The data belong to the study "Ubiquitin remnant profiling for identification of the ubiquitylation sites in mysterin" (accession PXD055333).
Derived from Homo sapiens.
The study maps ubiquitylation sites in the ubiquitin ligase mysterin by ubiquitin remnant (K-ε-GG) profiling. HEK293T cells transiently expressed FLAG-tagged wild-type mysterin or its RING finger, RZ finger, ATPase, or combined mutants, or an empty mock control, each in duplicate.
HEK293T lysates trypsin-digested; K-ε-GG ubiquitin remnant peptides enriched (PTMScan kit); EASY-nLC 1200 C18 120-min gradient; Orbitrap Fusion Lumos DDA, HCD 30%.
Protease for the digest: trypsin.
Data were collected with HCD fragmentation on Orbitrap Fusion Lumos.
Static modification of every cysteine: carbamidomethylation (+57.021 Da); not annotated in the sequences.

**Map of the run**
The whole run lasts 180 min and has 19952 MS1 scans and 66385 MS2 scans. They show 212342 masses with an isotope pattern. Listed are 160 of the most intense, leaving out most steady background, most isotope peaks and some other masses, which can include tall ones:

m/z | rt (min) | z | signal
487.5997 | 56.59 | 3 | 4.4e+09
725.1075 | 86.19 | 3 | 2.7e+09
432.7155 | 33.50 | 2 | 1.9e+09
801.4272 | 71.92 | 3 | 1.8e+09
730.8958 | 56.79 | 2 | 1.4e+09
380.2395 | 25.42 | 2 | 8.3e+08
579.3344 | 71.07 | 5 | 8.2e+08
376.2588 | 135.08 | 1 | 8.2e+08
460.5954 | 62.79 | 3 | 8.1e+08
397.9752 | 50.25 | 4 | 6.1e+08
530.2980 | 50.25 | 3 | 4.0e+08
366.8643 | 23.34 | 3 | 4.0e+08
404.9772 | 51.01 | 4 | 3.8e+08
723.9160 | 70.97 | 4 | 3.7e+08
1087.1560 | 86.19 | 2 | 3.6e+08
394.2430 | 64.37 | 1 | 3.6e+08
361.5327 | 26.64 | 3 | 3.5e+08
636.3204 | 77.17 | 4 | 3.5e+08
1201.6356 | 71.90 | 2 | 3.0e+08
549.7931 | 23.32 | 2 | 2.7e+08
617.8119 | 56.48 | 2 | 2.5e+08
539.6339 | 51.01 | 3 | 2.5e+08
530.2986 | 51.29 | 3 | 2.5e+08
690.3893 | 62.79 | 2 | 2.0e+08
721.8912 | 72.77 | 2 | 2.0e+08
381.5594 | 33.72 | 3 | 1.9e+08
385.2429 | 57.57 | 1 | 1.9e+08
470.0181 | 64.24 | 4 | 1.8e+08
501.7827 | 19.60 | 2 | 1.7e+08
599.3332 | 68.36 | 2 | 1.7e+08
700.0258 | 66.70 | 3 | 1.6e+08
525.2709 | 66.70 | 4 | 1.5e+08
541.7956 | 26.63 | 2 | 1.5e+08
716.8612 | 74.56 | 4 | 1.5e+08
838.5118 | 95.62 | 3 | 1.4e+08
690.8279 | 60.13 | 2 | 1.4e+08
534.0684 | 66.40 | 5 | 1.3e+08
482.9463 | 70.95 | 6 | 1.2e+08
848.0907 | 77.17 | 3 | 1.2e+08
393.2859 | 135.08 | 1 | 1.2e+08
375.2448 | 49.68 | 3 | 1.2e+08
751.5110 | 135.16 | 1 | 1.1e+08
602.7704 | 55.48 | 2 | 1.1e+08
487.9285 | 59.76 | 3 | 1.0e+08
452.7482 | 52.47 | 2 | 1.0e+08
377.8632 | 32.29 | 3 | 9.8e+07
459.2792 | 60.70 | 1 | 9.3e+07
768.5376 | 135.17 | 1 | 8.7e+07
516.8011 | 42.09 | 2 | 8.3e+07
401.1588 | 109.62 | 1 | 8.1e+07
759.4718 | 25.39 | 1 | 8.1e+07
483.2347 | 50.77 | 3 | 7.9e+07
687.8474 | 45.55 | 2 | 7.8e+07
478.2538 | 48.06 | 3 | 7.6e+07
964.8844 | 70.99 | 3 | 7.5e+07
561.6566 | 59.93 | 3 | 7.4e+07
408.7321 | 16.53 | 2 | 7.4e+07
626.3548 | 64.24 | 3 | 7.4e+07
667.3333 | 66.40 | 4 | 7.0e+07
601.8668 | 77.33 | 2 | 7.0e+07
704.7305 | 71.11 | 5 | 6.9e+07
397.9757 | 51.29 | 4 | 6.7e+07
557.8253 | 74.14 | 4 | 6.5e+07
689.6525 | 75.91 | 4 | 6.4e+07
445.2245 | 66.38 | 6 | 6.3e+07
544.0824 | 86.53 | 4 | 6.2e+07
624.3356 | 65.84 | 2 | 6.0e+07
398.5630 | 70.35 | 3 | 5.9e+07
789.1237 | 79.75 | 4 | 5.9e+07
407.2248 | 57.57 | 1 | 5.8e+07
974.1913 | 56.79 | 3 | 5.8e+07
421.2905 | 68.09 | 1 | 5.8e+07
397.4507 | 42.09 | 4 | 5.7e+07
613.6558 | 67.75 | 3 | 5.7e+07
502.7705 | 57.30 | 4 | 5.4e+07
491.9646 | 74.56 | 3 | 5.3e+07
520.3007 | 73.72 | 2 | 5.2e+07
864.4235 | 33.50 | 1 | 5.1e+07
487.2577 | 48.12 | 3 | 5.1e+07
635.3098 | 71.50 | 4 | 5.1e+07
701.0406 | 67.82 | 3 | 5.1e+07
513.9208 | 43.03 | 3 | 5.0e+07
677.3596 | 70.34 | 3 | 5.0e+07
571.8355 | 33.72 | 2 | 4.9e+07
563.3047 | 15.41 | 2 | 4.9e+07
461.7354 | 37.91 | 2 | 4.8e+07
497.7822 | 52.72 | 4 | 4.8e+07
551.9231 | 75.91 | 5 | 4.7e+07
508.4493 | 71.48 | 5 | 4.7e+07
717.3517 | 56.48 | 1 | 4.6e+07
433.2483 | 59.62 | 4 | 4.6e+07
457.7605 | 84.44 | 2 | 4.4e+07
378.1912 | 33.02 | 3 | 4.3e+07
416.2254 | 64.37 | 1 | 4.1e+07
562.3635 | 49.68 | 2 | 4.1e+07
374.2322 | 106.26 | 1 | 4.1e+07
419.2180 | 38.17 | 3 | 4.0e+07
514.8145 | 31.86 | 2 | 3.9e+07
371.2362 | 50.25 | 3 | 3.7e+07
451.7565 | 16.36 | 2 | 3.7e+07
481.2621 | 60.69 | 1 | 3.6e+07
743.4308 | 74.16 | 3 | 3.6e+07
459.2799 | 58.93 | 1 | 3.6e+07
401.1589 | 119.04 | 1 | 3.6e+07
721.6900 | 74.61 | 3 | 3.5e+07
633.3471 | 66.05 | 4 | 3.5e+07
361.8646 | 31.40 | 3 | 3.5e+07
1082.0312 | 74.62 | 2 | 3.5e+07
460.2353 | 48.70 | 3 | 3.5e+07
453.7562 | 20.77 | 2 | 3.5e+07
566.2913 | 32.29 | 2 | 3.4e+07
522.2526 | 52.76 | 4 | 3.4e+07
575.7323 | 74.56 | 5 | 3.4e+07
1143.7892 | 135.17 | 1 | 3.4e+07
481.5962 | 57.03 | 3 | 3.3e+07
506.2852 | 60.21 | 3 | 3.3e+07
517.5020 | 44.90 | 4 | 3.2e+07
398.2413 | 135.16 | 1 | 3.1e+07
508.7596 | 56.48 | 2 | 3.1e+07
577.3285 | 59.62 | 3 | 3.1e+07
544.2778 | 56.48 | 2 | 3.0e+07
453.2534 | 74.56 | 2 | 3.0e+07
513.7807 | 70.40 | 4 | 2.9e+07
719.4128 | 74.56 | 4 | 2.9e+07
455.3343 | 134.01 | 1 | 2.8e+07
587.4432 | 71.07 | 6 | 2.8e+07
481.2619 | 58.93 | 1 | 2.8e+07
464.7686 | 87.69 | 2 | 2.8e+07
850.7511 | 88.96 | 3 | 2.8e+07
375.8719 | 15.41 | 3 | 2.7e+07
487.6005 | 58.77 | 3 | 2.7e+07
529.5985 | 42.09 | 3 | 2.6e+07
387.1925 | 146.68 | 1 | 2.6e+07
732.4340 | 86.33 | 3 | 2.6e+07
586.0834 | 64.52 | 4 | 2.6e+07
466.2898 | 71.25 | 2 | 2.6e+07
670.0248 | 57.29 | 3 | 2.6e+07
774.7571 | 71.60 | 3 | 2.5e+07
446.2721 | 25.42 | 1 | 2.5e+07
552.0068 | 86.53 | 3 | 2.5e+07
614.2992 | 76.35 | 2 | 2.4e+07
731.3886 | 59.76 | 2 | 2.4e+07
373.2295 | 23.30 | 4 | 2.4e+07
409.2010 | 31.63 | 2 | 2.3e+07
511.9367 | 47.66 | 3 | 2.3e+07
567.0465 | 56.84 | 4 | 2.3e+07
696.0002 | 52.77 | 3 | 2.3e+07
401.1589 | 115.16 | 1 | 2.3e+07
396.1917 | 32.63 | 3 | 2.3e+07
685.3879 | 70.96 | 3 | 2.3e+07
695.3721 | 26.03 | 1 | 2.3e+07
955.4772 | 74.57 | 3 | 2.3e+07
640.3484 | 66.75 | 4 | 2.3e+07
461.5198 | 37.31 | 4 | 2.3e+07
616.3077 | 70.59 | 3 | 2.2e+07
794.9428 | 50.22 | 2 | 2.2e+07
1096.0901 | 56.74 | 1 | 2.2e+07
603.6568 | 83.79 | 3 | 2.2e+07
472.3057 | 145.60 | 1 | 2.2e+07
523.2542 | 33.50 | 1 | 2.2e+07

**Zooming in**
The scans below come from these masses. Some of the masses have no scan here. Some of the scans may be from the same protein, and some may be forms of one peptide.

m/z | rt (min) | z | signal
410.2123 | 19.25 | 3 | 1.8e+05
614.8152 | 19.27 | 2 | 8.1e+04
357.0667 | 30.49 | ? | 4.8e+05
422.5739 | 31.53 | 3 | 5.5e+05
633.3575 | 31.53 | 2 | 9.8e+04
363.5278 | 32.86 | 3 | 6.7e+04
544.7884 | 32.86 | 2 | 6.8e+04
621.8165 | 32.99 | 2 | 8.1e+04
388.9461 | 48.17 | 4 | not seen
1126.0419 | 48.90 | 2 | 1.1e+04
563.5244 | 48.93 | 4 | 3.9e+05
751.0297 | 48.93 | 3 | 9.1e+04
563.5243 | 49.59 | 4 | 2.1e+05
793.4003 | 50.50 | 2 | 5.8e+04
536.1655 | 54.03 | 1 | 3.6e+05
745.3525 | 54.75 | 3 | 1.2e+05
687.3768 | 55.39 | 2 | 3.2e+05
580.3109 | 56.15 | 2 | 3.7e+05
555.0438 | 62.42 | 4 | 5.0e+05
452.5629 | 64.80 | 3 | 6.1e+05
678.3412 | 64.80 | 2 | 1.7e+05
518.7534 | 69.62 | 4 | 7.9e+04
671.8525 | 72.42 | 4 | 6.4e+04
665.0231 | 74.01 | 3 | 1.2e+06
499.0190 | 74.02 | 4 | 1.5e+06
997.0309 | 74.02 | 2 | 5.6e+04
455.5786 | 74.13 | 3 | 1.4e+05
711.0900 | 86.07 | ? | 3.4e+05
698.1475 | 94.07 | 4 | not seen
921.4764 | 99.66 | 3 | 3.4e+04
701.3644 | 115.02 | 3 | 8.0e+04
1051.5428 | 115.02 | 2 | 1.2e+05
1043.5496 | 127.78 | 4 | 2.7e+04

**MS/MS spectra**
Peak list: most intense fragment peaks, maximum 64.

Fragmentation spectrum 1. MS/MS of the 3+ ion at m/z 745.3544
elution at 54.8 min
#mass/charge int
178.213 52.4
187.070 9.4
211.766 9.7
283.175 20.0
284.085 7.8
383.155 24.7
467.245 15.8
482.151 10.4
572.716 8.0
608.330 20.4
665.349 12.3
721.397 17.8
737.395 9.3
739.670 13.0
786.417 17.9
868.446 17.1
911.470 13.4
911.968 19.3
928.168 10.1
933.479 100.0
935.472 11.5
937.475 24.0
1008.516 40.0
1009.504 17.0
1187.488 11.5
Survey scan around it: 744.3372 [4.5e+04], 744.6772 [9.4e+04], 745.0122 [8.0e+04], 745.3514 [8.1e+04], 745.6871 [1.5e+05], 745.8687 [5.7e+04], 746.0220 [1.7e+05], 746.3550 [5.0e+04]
Peak assignments: 187.070 (internal-GE), 283.175 (internal-PGK), 284.085 (b3), 467.245 (y8(2+)), 482.151 (b5-18), 608.330 (y11(2+)), 665.349 (y12(2+)), 721.397 (y6), 739.670 (parent-17(3+)), 786.417 (y13(2+)), 911.470 (y15(2+)), 911.968 (y15(2+) 13C), 933.479 (y8)
Putative peptide: [-17.0265]-QDGESYK[+114.0429]NPGKPDGVNYIR (80%); else [-17.0265]-QDGESYKNPGK[+114.0429]PDGVNYIR (10%)
From: Junctional adhesion molecule C (JAM3, Q9BX67)

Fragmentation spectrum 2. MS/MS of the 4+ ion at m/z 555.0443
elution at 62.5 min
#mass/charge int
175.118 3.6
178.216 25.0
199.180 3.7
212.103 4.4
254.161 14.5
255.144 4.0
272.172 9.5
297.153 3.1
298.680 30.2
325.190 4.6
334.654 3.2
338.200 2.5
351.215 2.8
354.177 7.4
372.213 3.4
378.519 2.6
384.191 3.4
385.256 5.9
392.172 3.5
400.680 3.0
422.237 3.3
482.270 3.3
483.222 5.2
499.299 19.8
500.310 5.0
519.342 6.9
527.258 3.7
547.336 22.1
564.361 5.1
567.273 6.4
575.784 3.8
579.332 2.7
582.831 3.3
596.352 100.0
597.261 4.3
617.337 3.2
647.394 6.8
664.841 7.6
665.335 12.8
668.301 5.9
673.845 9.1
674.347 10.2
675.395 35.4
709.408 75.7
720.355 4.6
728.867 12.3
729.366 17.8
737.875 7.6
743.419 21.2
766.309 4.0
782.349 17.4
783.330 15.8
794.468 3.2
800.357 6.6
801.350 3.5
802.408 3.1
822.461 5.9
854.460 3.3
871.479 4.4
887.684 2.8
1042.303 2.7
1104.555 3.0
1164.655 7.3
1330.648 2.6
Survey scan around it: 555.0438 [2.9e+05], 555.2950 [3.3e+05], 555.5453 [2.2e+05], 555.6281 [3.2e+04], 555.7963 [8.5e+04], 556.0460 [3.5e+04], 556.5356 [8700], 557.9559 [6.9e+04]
Peak assignments: 175.118 (y1), 212.103 (internal-PN), 254.161 (y2-18), 255.144 (y2-17), 272.172 (y2), 298.680 (y5(2+)), 325.190 (internal-PVQ), 334.654 (b5-17(2+)), 351.215 (internal-PRP), 354.177 (b2-17), 372.213 (y6(2+)), 384.191 (b9(3+)), 385.256 (y3), 392.172 (b6-17(2+)), 400.680 (b6(2+)), 422.237 (internal-PPVQ), 482.270 (y4-17), 483.222 (b3-17), 499.299 (y4), 527.258 (b8(2+)), 547.336 (internal-PRPPV), 567.273 (b9-17(2+)), 575.784 (b9(2+)), 582.831 (y10(2+)), 596.352 (y5), 597.261 (b4-17), 664.841 (b11-18(2+)), 665.335 (b11-17(2+)), 668.301 (b5-17), 673.845 (b11(2+)), 674.347 (b11(2+) 13C), 675.395 (internal-PRPPVQ), 709.408 (y12(2+)), 728.867 (b12-18(2+)), 729.366 (b12-17(2+)), 737.875 (b12(2+)), 743.419 (y6), 782.349 (b6-18), 783.330 (b6-17), 800.357 (b6), 802.408 (b13-18(2+)), 854.460 (y7-17), 871.479 (y7), 1164.655 (y10)
Putative peptide: QK[+114.0429]ENADPRPPVQFPNLPR (99%)
From: Protein DDI1 homolog 2 (DDI2, Q5TDH0)

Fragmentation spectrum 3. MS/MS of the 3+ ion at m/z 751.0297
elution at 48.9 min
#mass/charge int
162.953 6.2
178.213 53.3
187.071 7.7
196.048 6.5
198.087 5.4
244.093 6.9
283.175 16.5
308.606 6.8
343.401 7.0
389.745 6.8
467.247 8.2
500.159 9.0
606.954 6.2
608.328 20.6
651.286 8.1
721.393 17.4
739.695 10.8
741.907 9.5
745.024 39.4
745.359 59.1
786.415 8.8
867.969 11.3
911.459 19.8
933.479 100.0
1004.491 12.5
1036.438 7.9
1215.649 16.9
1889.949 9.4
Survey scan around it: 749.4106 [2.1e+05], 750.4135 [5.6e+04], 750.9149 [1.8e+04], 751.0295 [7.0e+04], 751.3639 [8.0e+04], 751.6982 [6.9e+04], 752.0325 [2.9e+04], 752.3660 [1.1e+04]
Peak assignments: 187.071 (internal-GE), 244.093 (b2), 283.175 (internal-PGK), 467.247 (y8(2+)), 500.159 (b5-17), 608.328 (y11(2+)), 651.286 (b11-17(2+)), 721.393 (y6), 745.024 (parent-18(3+)), 745.359 (parent-17(3+)), 786.415 (y13(2+)), 911.459 (y15(2+)), 933.479 (y8), 1004.491 (y17(2+)), 1036.438 (b8), 1215.649 (y11)
Putative peptide: QDGESYK[+114.0429]NPGKPDGVNYIR (90%)
From: Junctional adhesion molecule C (JAM3, Q9BX67)

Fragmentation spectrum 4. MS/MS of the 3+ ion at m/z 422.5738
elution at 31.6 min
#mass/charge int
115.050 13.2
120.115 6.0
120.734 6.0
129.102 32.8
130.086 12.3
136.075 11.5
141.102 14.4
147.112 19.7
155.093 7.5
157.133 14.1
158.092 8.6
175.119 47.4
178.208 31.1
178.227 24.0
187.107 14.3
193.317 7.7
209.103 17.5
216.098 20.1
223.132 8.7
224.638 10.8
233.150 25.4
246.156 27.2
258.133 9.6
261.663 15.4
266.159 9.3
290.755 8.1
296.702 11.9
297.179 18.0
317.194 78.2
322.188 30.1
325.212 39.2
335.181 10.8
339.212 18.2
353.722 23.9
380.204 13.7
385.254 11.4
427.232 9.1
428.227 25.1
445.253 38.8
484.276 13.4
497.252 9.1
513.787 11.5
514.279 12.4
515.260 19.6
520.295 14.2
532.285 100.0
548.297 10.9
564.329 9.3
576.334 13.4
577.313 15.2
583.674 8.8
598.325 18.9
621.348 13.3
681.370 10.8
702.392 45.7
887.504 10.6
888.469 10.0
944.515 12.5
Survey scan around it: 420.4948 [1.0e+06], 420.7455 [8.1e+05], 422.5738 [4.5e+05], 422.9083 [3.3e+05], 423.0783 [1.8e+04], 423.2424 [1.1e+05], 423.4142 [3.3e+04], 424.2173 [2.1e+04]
Peak assignments: 157.133 (a2), 158.092 (y1-17), 175.119 (y1), 209.103 (internal-AH), 216.098 (internal-SQ), 223.132 (y4(2+)), 246.156 (y2), 258.133 (y5-17(2+)), 317.194 (y3), 322.188 (b3), 380.204 (internal-HK[+114.0429]), 428.227 (y4-17), 445.253 (y4), 514.279 (y5-18), 515.260 (y5-17), 532.285 (y5), 564.329 (b4), 621.348 (b5), 702.392 (y7)
Putative peptide: LAHK[+114.0429]GISQAAR (99%)
From: Diacylglycerol lipase-beta (DAGLB, Q8NCG7)

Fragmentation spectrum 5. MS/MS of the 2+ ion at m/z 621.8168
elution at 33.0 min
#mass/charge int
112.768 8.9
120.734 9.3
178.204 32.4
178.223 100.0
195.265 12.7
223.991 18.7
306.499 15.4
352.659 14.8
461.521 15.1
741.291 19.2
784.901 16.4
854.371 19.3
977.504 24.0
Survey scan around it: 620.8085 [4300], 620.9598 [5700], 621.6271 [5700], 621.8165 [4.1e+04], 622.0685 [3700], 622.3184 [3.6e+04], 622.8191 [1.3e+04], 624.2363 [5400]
Peak assignments: 741.291 (b6), 854.371 (b7), 977.504 (y7)
Putative peptide: HQCSIDLK[+114.0429]K (75%); else HQCSIDLKK[+114.0429] (15%)
From: Protein DDI1 homolog 2 (DDI2, Q5TDH0) (or a close relative)

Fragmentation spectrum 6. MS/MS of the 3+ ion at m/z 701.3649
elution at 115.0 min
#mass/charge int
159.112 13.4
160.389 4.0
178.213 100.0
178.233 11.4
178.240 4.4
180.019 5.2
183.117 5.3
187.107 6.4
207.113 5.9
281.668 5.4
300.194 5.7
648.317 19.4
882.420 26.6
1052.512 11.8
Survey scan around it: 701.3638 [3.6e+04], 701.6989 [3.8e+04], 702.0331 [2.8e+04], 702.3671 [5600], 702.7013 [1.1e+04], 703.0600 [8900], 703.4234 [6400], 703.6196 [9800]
Peak assignments: 159.112 (a2), 187.107 (b2), 300.194 (b3), 648.317 (y5), 882.420 (y7), 1052.512 (y9)
Putative peptide: SVLFQIFSQGISFPSWMK (90%)
From: Inactive ubiquitin thioesterase OTULINL (OTULINL, Q9NUU6)

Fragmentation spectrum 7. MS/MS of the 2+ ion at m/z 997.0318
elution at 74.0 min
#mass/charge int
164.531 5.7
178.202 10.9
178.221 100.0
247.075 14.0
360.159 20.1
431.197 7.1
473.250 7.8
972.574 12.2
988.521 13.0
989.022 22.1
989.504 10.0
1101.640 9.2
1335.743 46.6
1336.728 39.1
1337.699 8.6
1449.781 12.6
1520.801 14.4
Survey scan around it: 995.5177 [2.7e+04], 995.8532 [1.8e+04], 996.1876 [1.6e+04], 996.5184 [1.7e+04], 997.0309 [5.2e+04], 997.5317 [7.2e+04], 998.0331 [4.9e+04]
Peak assignments: 247.075 (b2), 360.159 (b3), 473.250 (b4), 972.574 (y7), 988.521 (parent-17(2+)), 989.022 (parent-17(2+) 13C), 1101.640 (y8), 1335.743 (y10), 1449.781 (y11), 1520.801 (y12)
Putative peptide: DMLLANPHELSLLK[+114.0429]ER (90%)
From: Protein DDI1 homolog 2 (DDI2, Q5TDH0)

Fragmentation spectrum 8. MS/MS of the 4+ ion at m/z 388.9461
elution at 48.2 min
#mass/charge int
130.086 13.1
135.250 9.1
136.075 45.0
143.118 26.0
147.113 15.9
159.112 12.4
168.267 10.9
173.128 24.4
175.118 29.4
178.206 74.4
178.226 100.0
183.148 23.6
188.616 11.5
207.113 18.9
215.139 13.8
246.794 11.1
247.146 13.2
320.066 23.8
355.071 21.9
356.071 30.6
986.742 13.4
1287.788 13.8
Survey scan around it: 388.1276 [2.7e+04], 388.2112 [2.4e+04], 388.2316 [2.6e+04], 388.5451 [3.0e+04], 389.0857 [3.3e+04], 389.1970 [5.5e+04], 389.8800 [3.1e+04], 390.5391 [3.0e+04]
Peak assignments: -
Putative peptide: none found

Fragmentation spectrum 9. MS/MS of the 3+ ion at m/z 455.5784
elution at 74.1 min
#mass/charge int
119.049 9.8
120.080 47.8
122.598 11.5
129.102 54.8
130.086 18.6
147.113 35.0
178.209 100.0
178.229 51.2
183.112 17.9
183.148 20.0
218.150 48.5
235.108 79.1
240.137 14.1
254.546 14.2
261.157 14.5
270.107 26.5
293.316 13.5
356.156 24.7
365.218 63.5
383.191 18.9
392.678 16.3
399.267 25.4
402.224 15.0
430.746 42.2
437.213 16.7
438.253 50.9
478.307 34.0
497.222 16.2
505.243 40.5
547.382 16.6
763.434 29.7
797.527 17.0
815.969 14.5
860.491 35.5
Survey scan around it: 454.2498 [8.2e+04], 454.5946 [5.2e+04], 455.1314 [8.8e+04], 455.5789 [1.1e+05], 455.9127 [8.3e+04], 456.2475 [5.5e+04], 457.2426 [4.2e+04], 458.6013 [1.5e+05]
Peak assignments: 120.080 (F immonium), 129.102 (y1-18), 130.086 (y1-17), 147.113 (y1), 183.112 (y3(2+)), 218.150 (y2), 235.108 (a2), 270.107 (internal-PGD), 365.218 (y3), 383.191 (internal-PGDL), 430.746 (y8(2+)), 478.307 (y4), 505.243 (b3), 763.434 (y7), 860.491 (y8)
Putative peptide: DFK[+114.0429]PGDLIFAK (99%)
From: PC4 and SFRS1-interacting protein (PSIP1, O75475)

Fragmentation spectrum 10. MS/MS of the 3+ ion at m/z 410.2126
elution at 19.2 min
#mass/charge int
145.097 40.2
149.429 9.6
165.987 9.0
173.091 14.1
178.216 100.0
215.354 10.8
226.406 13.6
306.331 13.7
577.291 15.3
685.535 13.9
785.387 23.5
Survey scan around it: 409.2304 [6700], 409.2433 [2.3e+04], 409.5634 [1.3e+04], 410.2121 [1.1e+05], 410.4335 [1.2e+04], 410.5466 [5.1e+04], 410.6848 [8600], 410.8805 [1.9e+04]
Peak assignments: 145.097 (a2), 173.091 (b2), 577.291 (y3), 785.387 (y5)
Putative peptide: TATAVAHCK[+114.0429]R (90%)
From: Small ribosomal subunit protein uS9 (RPS16, P62249)

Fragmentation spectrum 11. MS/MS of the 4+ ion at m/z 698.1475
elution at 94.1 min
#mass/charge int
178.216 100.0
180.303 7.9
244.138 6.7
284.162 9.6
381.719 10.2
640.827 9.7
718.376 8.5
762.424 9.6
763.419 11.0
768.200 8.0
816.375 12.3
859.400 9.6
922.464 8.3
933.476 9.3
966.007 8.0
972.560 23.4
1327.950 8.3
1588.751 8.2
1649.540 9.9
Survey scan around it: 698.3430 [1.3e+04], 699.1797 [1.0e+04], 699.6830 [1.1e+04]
Peak assignments: 381.719 (y5(2+)), 640.827 (b11(2+)), 762.424 (y5), 972.560 (y7)
Putative peptide: SLHHFLIGNNFLPLTIPIPK[+114.0429]TFR (60%)
From: Inositol 1,4,5-trisphosphate receptor-interacting protein-like 1 (ITPRIPL1, Q6GPH6), if the peptide is right

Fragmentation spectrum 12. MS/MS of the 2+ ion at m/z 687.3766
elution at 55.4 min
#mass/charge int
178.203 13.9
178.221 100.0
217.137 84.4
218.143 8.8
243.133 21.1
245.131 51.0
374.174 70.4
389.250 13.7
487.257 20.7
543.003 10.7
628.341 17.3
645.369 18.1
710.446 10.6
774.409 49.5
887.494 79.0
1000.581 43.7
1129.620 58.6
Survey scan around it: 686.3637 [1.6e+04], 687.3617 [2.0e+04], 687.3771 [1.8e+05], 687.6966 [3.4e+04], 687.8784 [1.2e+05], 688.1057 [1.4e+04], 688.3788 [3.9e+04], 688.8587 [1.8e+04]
Peak assignments: 217.137 (a2), 243.133 (internal-LE), 245.131 (b2), 374.174 (b3), 389.250 (y2), 487.257 (b4), 628.341 (y4-17), 645.369 (y4), 774.409 (y5), 887.494 (y6), 1000.581 (y7), 1129.620 (y8)
Putative peptide: MLEILEQQK[+114.0429]K (80%); else MLEILEQQKK[+114.0429] (20%)
From: Uridine 5'-monophosphate synthase (UMPS, P11172)

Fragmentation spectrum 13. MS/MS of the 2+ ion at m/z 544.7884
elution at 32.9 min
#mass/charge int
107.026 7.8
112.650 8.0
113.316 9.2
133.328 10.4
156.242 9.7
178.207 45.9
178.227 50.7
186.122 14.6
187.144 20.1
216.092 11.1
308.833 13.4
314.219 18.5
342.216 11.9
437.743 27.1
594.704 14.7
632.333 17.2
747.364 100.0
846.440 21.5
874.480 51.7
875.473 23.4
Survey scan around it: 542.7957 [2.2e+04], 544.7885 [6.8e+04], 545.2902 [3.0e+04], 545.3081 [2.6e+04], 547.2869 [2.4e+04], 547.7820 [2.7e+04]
Peak assignments: 314.219 (a2), 342.216 (b2), 632.333 (y6), 747.364 (y7), 846.440 (y8)
Putative peptide: K[+114.0429]VDAETVGR (90%)
From: Uridine 5'-monophosphate synthase (UMPS, P11172)

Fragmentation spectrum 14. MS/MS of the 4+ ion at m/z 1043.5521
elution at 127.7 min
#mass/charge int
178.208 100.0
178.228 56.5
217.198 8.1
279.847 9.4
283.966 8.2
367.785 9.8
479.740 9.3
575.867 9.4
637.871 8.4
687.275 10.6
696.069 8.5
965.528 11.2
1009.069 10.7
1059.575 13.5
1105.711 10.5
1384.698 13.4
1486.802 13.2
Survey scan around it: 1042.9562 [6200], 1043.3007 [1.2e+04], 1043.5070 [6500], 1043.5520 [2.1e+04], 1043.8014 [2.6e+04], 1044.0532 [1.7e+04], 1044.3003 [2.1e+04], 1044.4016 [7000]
Peak assignments: 965.528 (y17(2+)), 1059.575 (y19(2+)), 1384.698 (b13), 1486.802 (y12)
Putative peptide: LVEGTINPGETCLIIEDVVTSGSSVLETVEVLQK[+114.0429]EGLK selected as M+1 (50%); else LVEGTINPGETCLIIEDVVTSGSSVLETVEVLQKEGLK[+114.0429] selected as M+1 (10%)
From: Uridine 5'-monophosphate synthase (UMPS, P11172), if the peptide is right

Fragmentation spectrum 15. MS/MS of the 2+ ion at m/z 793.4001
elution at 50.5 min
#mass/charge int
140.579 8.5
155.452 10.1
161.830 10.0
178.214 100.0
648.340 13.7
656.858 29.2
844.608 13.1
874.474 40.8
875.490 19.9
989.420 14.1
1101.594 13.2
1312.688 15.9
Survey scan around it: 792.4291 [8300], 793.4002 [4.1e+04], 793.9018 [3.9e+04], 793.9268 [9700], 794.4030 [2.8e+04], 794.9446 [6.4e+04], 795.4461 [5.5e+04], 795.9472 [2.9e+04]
Peak assignments: 648.340 (y11-17(2+)), 656.858 (y11(2+)), 874.474 (y7), 1101.594 (y9), 1312.688 (y11)
Putative peptide: DASPNQVAEK[+114.0429]VASR (60%)
From: ER membrane protein complex subunit 8 (EMC8, O43402), if the peptide is right

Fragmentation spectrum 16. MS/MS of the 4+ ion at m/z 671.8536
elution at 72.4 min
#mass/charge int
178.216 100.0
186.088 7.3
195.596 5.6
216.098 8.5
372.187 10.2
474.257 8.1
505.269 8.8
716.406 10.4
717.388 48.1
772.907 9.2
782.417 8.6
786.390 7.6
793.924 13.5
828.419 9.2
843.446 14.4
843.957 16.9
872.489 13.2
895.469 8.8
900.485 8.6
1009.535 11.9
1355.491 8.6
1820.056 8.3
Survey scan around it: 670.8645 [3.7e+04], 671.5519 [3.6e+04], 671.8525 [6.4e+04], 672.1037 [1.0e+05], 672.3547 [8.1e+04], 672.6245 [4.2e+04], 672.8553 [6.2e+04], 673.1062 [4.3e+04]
Peak assignments: 186.088 (b2), 505.269 (y8(2+)), 717.388 (y12(2+)), 772.907 (y13-18(2+)), 895.469 (b7), 1009.535 (y8)
Putative peptide: GQEK[+114.0429]PLQNIEPDLVHHLTFQAR (60%)
From: Intermembrane lipid transfer protein VPS13B (VPS13B, Q7Z7G8), if the peptide is right

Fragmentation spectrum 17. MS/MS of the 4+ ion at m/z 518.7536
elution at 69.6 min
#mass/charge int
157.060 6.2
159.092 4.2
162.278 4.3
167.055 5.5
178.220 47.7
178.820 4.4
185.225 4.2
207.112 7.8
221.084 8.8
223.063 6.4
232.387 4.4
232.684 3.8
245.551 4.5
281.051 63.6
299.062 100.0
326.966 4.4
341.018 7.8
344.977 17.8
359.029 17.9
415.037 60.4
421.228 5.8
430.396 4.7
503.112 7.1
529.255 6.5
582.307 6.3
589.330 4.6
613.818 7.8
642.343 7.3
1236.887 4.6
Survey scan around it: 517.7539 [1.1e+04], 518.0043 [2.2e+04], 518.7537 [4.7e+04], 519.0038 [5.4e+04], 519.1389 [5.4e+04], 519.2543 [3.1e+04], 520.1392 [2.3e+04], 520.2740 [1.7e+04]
Peak assignments: 529.255 (y4), 613.818 (y9(2+)), 642.343 (y5)
Putative peptide: SDSFYFVDNK[+114.0429]LIMHNK (60%)
From: Protein unc-119 homolog B (UNC119B, A6NIH7), if the peptide is right

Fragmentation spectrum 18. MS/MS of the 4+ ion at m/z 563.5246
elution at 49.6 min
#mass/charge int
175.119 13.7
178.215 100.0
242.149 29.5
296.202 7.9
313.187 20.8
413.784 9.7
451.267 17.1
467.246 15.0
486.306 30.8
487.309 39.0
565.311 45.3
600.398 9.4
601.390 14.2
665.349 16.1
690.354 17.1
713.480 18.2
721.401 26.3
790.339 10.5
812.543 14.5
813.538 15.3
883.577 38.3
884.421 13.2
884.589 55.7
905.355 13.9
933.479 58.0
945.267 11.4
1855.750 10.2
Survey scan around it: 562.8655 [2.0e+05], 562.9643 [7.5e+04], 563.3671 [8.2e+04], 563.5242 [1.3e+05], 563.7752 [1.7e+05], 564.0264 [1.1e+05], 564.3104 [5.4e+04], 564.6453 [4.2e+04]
The same neutral mass as scan 3, at another charge. A modification may sit on another residue here, which would move the fragments between the two sites. Recurring here: scan 3's y6, y8 and y8(2+).
Peak assignments: 175.119 (y1), 451.267 (y3), 467.246 (y8(2+)), 565.311 (y4), 665.349 (y11(2+)), 721.401 (y6), 790.339 (b7-18), 905.355 (b8-17), 933.479 (y8)
Putative peptide: QDGESYKNPGK[+114.0429]PDGVNYIR (80%); else QDGESYK[+114.0429]NPGKPDGVNYIR (10%)
From: Junctional adhesion molecule C (JAM3, Q9BX67)

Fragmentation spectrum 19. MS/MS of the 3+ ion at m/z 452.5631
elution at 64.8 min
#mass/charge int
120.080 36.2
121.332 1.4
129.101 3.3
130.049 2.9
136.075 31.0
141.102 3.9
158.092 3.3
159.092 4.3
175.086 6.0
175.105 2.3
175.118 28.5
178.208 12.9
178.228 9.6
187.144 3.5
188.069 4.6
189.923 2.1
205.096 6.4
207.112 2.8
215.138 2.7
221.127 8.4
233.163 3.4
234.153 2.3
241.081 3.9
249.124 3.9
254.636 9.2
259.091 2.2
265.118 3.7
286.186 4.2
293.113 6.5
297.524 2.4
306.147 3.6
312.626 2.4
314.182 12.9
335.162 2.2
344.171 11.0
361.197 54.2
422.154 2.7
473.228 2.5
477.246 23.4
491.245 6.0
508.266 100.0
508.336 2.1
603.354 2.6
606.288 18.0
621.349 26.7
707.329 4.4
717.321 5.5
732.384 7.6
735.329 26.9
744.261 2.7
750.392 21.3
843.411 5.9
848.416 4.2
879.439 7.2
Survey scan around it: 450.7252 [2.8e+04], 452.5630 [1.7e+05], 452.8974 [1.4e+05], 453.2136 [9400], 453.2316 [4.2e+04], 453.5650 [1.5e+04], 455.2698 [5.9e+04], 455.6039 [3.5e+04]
Peak assignments: 120.080 (F immonium), 136.075 (Y immonium), 158.092 (y1-17), 159.092 (W immonium), 175.118 (y1), 241.081 (internal-EE-18), 254.636 (y3(2+)), 259.091 (internal-EE), 265.118 (internal-YE-28), 286.186 (a2), 293.113 (internal-YE), 314.182 (b2), 344.171 (y2-17), 361.197 (y2), 422.154 (internal-YEE), 477.246 (b3), 491.245 (y3-17), 508.266 (y3), 606.288 (b4), 621.349 (y4), 717.321 (b5-18), 732.384 (y5-18), 735.329 (b5), 750.392 (y5), 848.416 (b6), 879.439 (y6)
Putative peptide: K[+114.0429]AYEELFWR (99%)
From: Inactive ubiquitin thioesterase OTULINL (OTULINL, Q9NUU6)

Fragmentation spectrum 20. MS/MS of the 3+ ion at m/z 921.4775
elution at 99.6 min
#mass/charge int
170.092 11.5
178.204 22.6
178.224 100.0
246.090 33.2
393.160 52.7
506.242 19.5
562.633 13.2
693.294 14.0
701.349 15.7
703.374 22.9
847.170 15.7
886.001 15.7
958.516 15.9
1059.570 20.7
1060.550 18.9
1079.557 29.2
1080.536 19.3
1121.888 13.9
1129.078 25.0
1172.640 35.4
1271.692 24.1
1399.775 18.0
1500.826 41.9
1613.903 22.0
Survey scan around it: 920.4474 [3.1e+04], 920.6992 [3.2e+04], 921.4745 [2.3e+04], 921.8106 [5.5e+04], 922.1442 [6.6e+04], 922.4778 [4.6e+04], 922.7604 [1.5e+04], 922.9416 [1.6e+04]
Peak assignments: 246.090 (b2), 393.160 (b3), 506.242 (b4), 703.374 (y6), 1059.570 (y8), 1079.557 (y19(2+)), 1129.078 (y20(2+)), 1172.640 (y9), 1271.692 (y10), 1399.775 (y11), 1500.826 (y12), 1613.903 (y13)
Putative peptide: NMFLVGEGDSVITQVLNK[+114.0429]SLAEQR (90%)
From: PC4 and SFRS1-interacting protein (PSIP1, O75475)

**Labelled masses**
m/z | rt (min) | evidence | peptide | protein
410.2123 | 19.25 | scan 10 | TATAVAHCK[+114.0429]R | RPS16
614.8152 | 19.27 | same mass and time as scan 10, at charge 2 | TATAVAHCK[+114.0429]R | RPS16
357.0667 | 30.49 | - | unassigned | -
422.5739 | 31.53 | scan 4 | LAHK[+114.0429]GISQAAR | DAGLB
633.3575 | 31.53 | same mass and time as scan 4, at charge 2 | LAHK[+114.0429]GISQAAR | DAGLB
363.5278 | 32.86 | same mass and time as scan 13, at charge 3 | K[+114.0429]VDAETVGR | UMPS
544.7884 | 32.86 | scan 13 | K[+114.0429]VDAETVGR | UMPS
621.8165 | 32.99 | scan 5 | HQCSIDLK[+114.0429]K (site uncertain) | DDI2 (or a close relative)
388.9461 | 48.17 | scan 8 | unassigned | -
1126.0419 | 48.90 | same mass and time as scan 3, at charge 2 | QDGESYK[+114.0429]NPGKPDGVNYIR | JAM3
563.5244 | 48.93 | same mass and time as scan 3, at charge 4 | QDGESYK[+114.0429]NPGKPDGVNYIR | JAM3
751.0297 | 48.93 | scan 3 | QDGESYK[+114.0429]NPGKPDGVNYIR | JAM3
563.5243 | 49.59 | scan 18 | QDGESYKNPGK[+114.0429]PDGVNYIR (site uncertain) | JAM3
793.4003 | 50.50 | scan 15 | DASPNQVAEK[+114.0429]VASR (uncertain) | EMC8, if the peptide is right
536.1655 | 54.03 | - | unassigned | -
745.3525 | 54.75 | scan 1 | [-17.0265]-QDGESYK[+114.0429]NPGKPDGVNYIR (site uncertain) | JAM3
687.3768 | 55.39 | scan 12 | MLEILEQQK[+114.0429]K (site uncertain) | UMPS
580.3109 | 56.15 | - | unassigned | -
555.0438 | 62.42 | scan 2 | QK[+114.0429]ENADPRPPVQFPNLPR | DDI2
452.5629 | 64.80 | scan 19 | K[+114.0429]AYEELFWR | OTULINL
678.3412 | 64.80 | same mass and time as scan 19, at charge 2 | K[+114.0429]AYEELFWR | OTULINL
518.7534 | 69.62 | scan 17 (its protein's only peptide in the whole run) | SDSFYFVDNK[+114.0429]LIMHNK (uncertain) | UNC119B, if the peptide is right (rests on one peptide)
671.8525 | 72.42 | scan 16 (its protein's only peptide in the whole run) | GQEK[+114.0429]PLQNIEPDLVHHLTFQAR (uncertain) | VPS13B, if the peptide is right (rests on one peptide)
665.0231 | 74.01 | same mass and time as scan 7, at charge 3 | DMLLANPHELSLLK[+114.0429]ER | DDI2
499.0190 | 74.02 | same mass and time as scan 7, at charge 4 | DMLLANPHELSLLK[+114.0429]ER | DDI2
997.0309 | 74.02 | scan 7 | DMLLANPHELSLLK[+114.0429]ER | DDI2
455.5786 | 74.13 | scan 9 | DFK[+114.0429]PGDLIFAK | PSIP1
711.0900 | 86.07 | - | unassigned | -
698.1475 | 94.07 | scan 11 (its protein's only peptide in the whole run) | SLHHFLIGNNFLPLTIPIPK[+114.0429]TFR (uncertain) | ITPRIPL1, if the peptide is right (rests on one peptide)
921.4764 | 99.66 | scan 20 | NMFLVGEGDSVITQVLNK[+114.0429]SLAEQR | PSIP1
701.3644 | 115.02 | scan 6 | SVLFQIFSQGISFPSWMK | OTULINL
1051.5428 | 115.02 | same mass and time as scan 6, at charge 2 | SVLFQIFSQGISFPSWMK | OTULINL
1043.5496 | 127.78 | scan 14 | LVEGTINPGETCLIIEDVVTSGSSVLETVEVLQK[+114.0429]EGLK selected as M+1 (only a guess) | UMPS, if the peptide is right

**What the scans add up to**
- Scans 2, 5 and 7: 3 peptides of Protein DDI1 homolog 2 (DDI2, Q5TDH0). These scans cover residues 76-93, 140-155 and 330-338 of its 399 residues. 1 of the peptides could also come from a close relative.
- Scans 6 and 19: 2 peptides of Inactive ubiquitin thioesterase OTULINL (OTULINL, Q9NUU6). These scans cover residues 116-124 and 143-160 of its 356 residues.
- Scans 9 and 20: 2 peptides of PC4 and SFRS1-interacting protein (PSIP1, O75475). These scans cover residues 4-14 and 425-448 of its 530 residues.
- Scans 12 and 13: 2 peptides of Uridine 5'-monophosphate synthase (UMPS, P11172). These scans cover residues 179-196 of its 480 residues. Scan 14 may belong here too.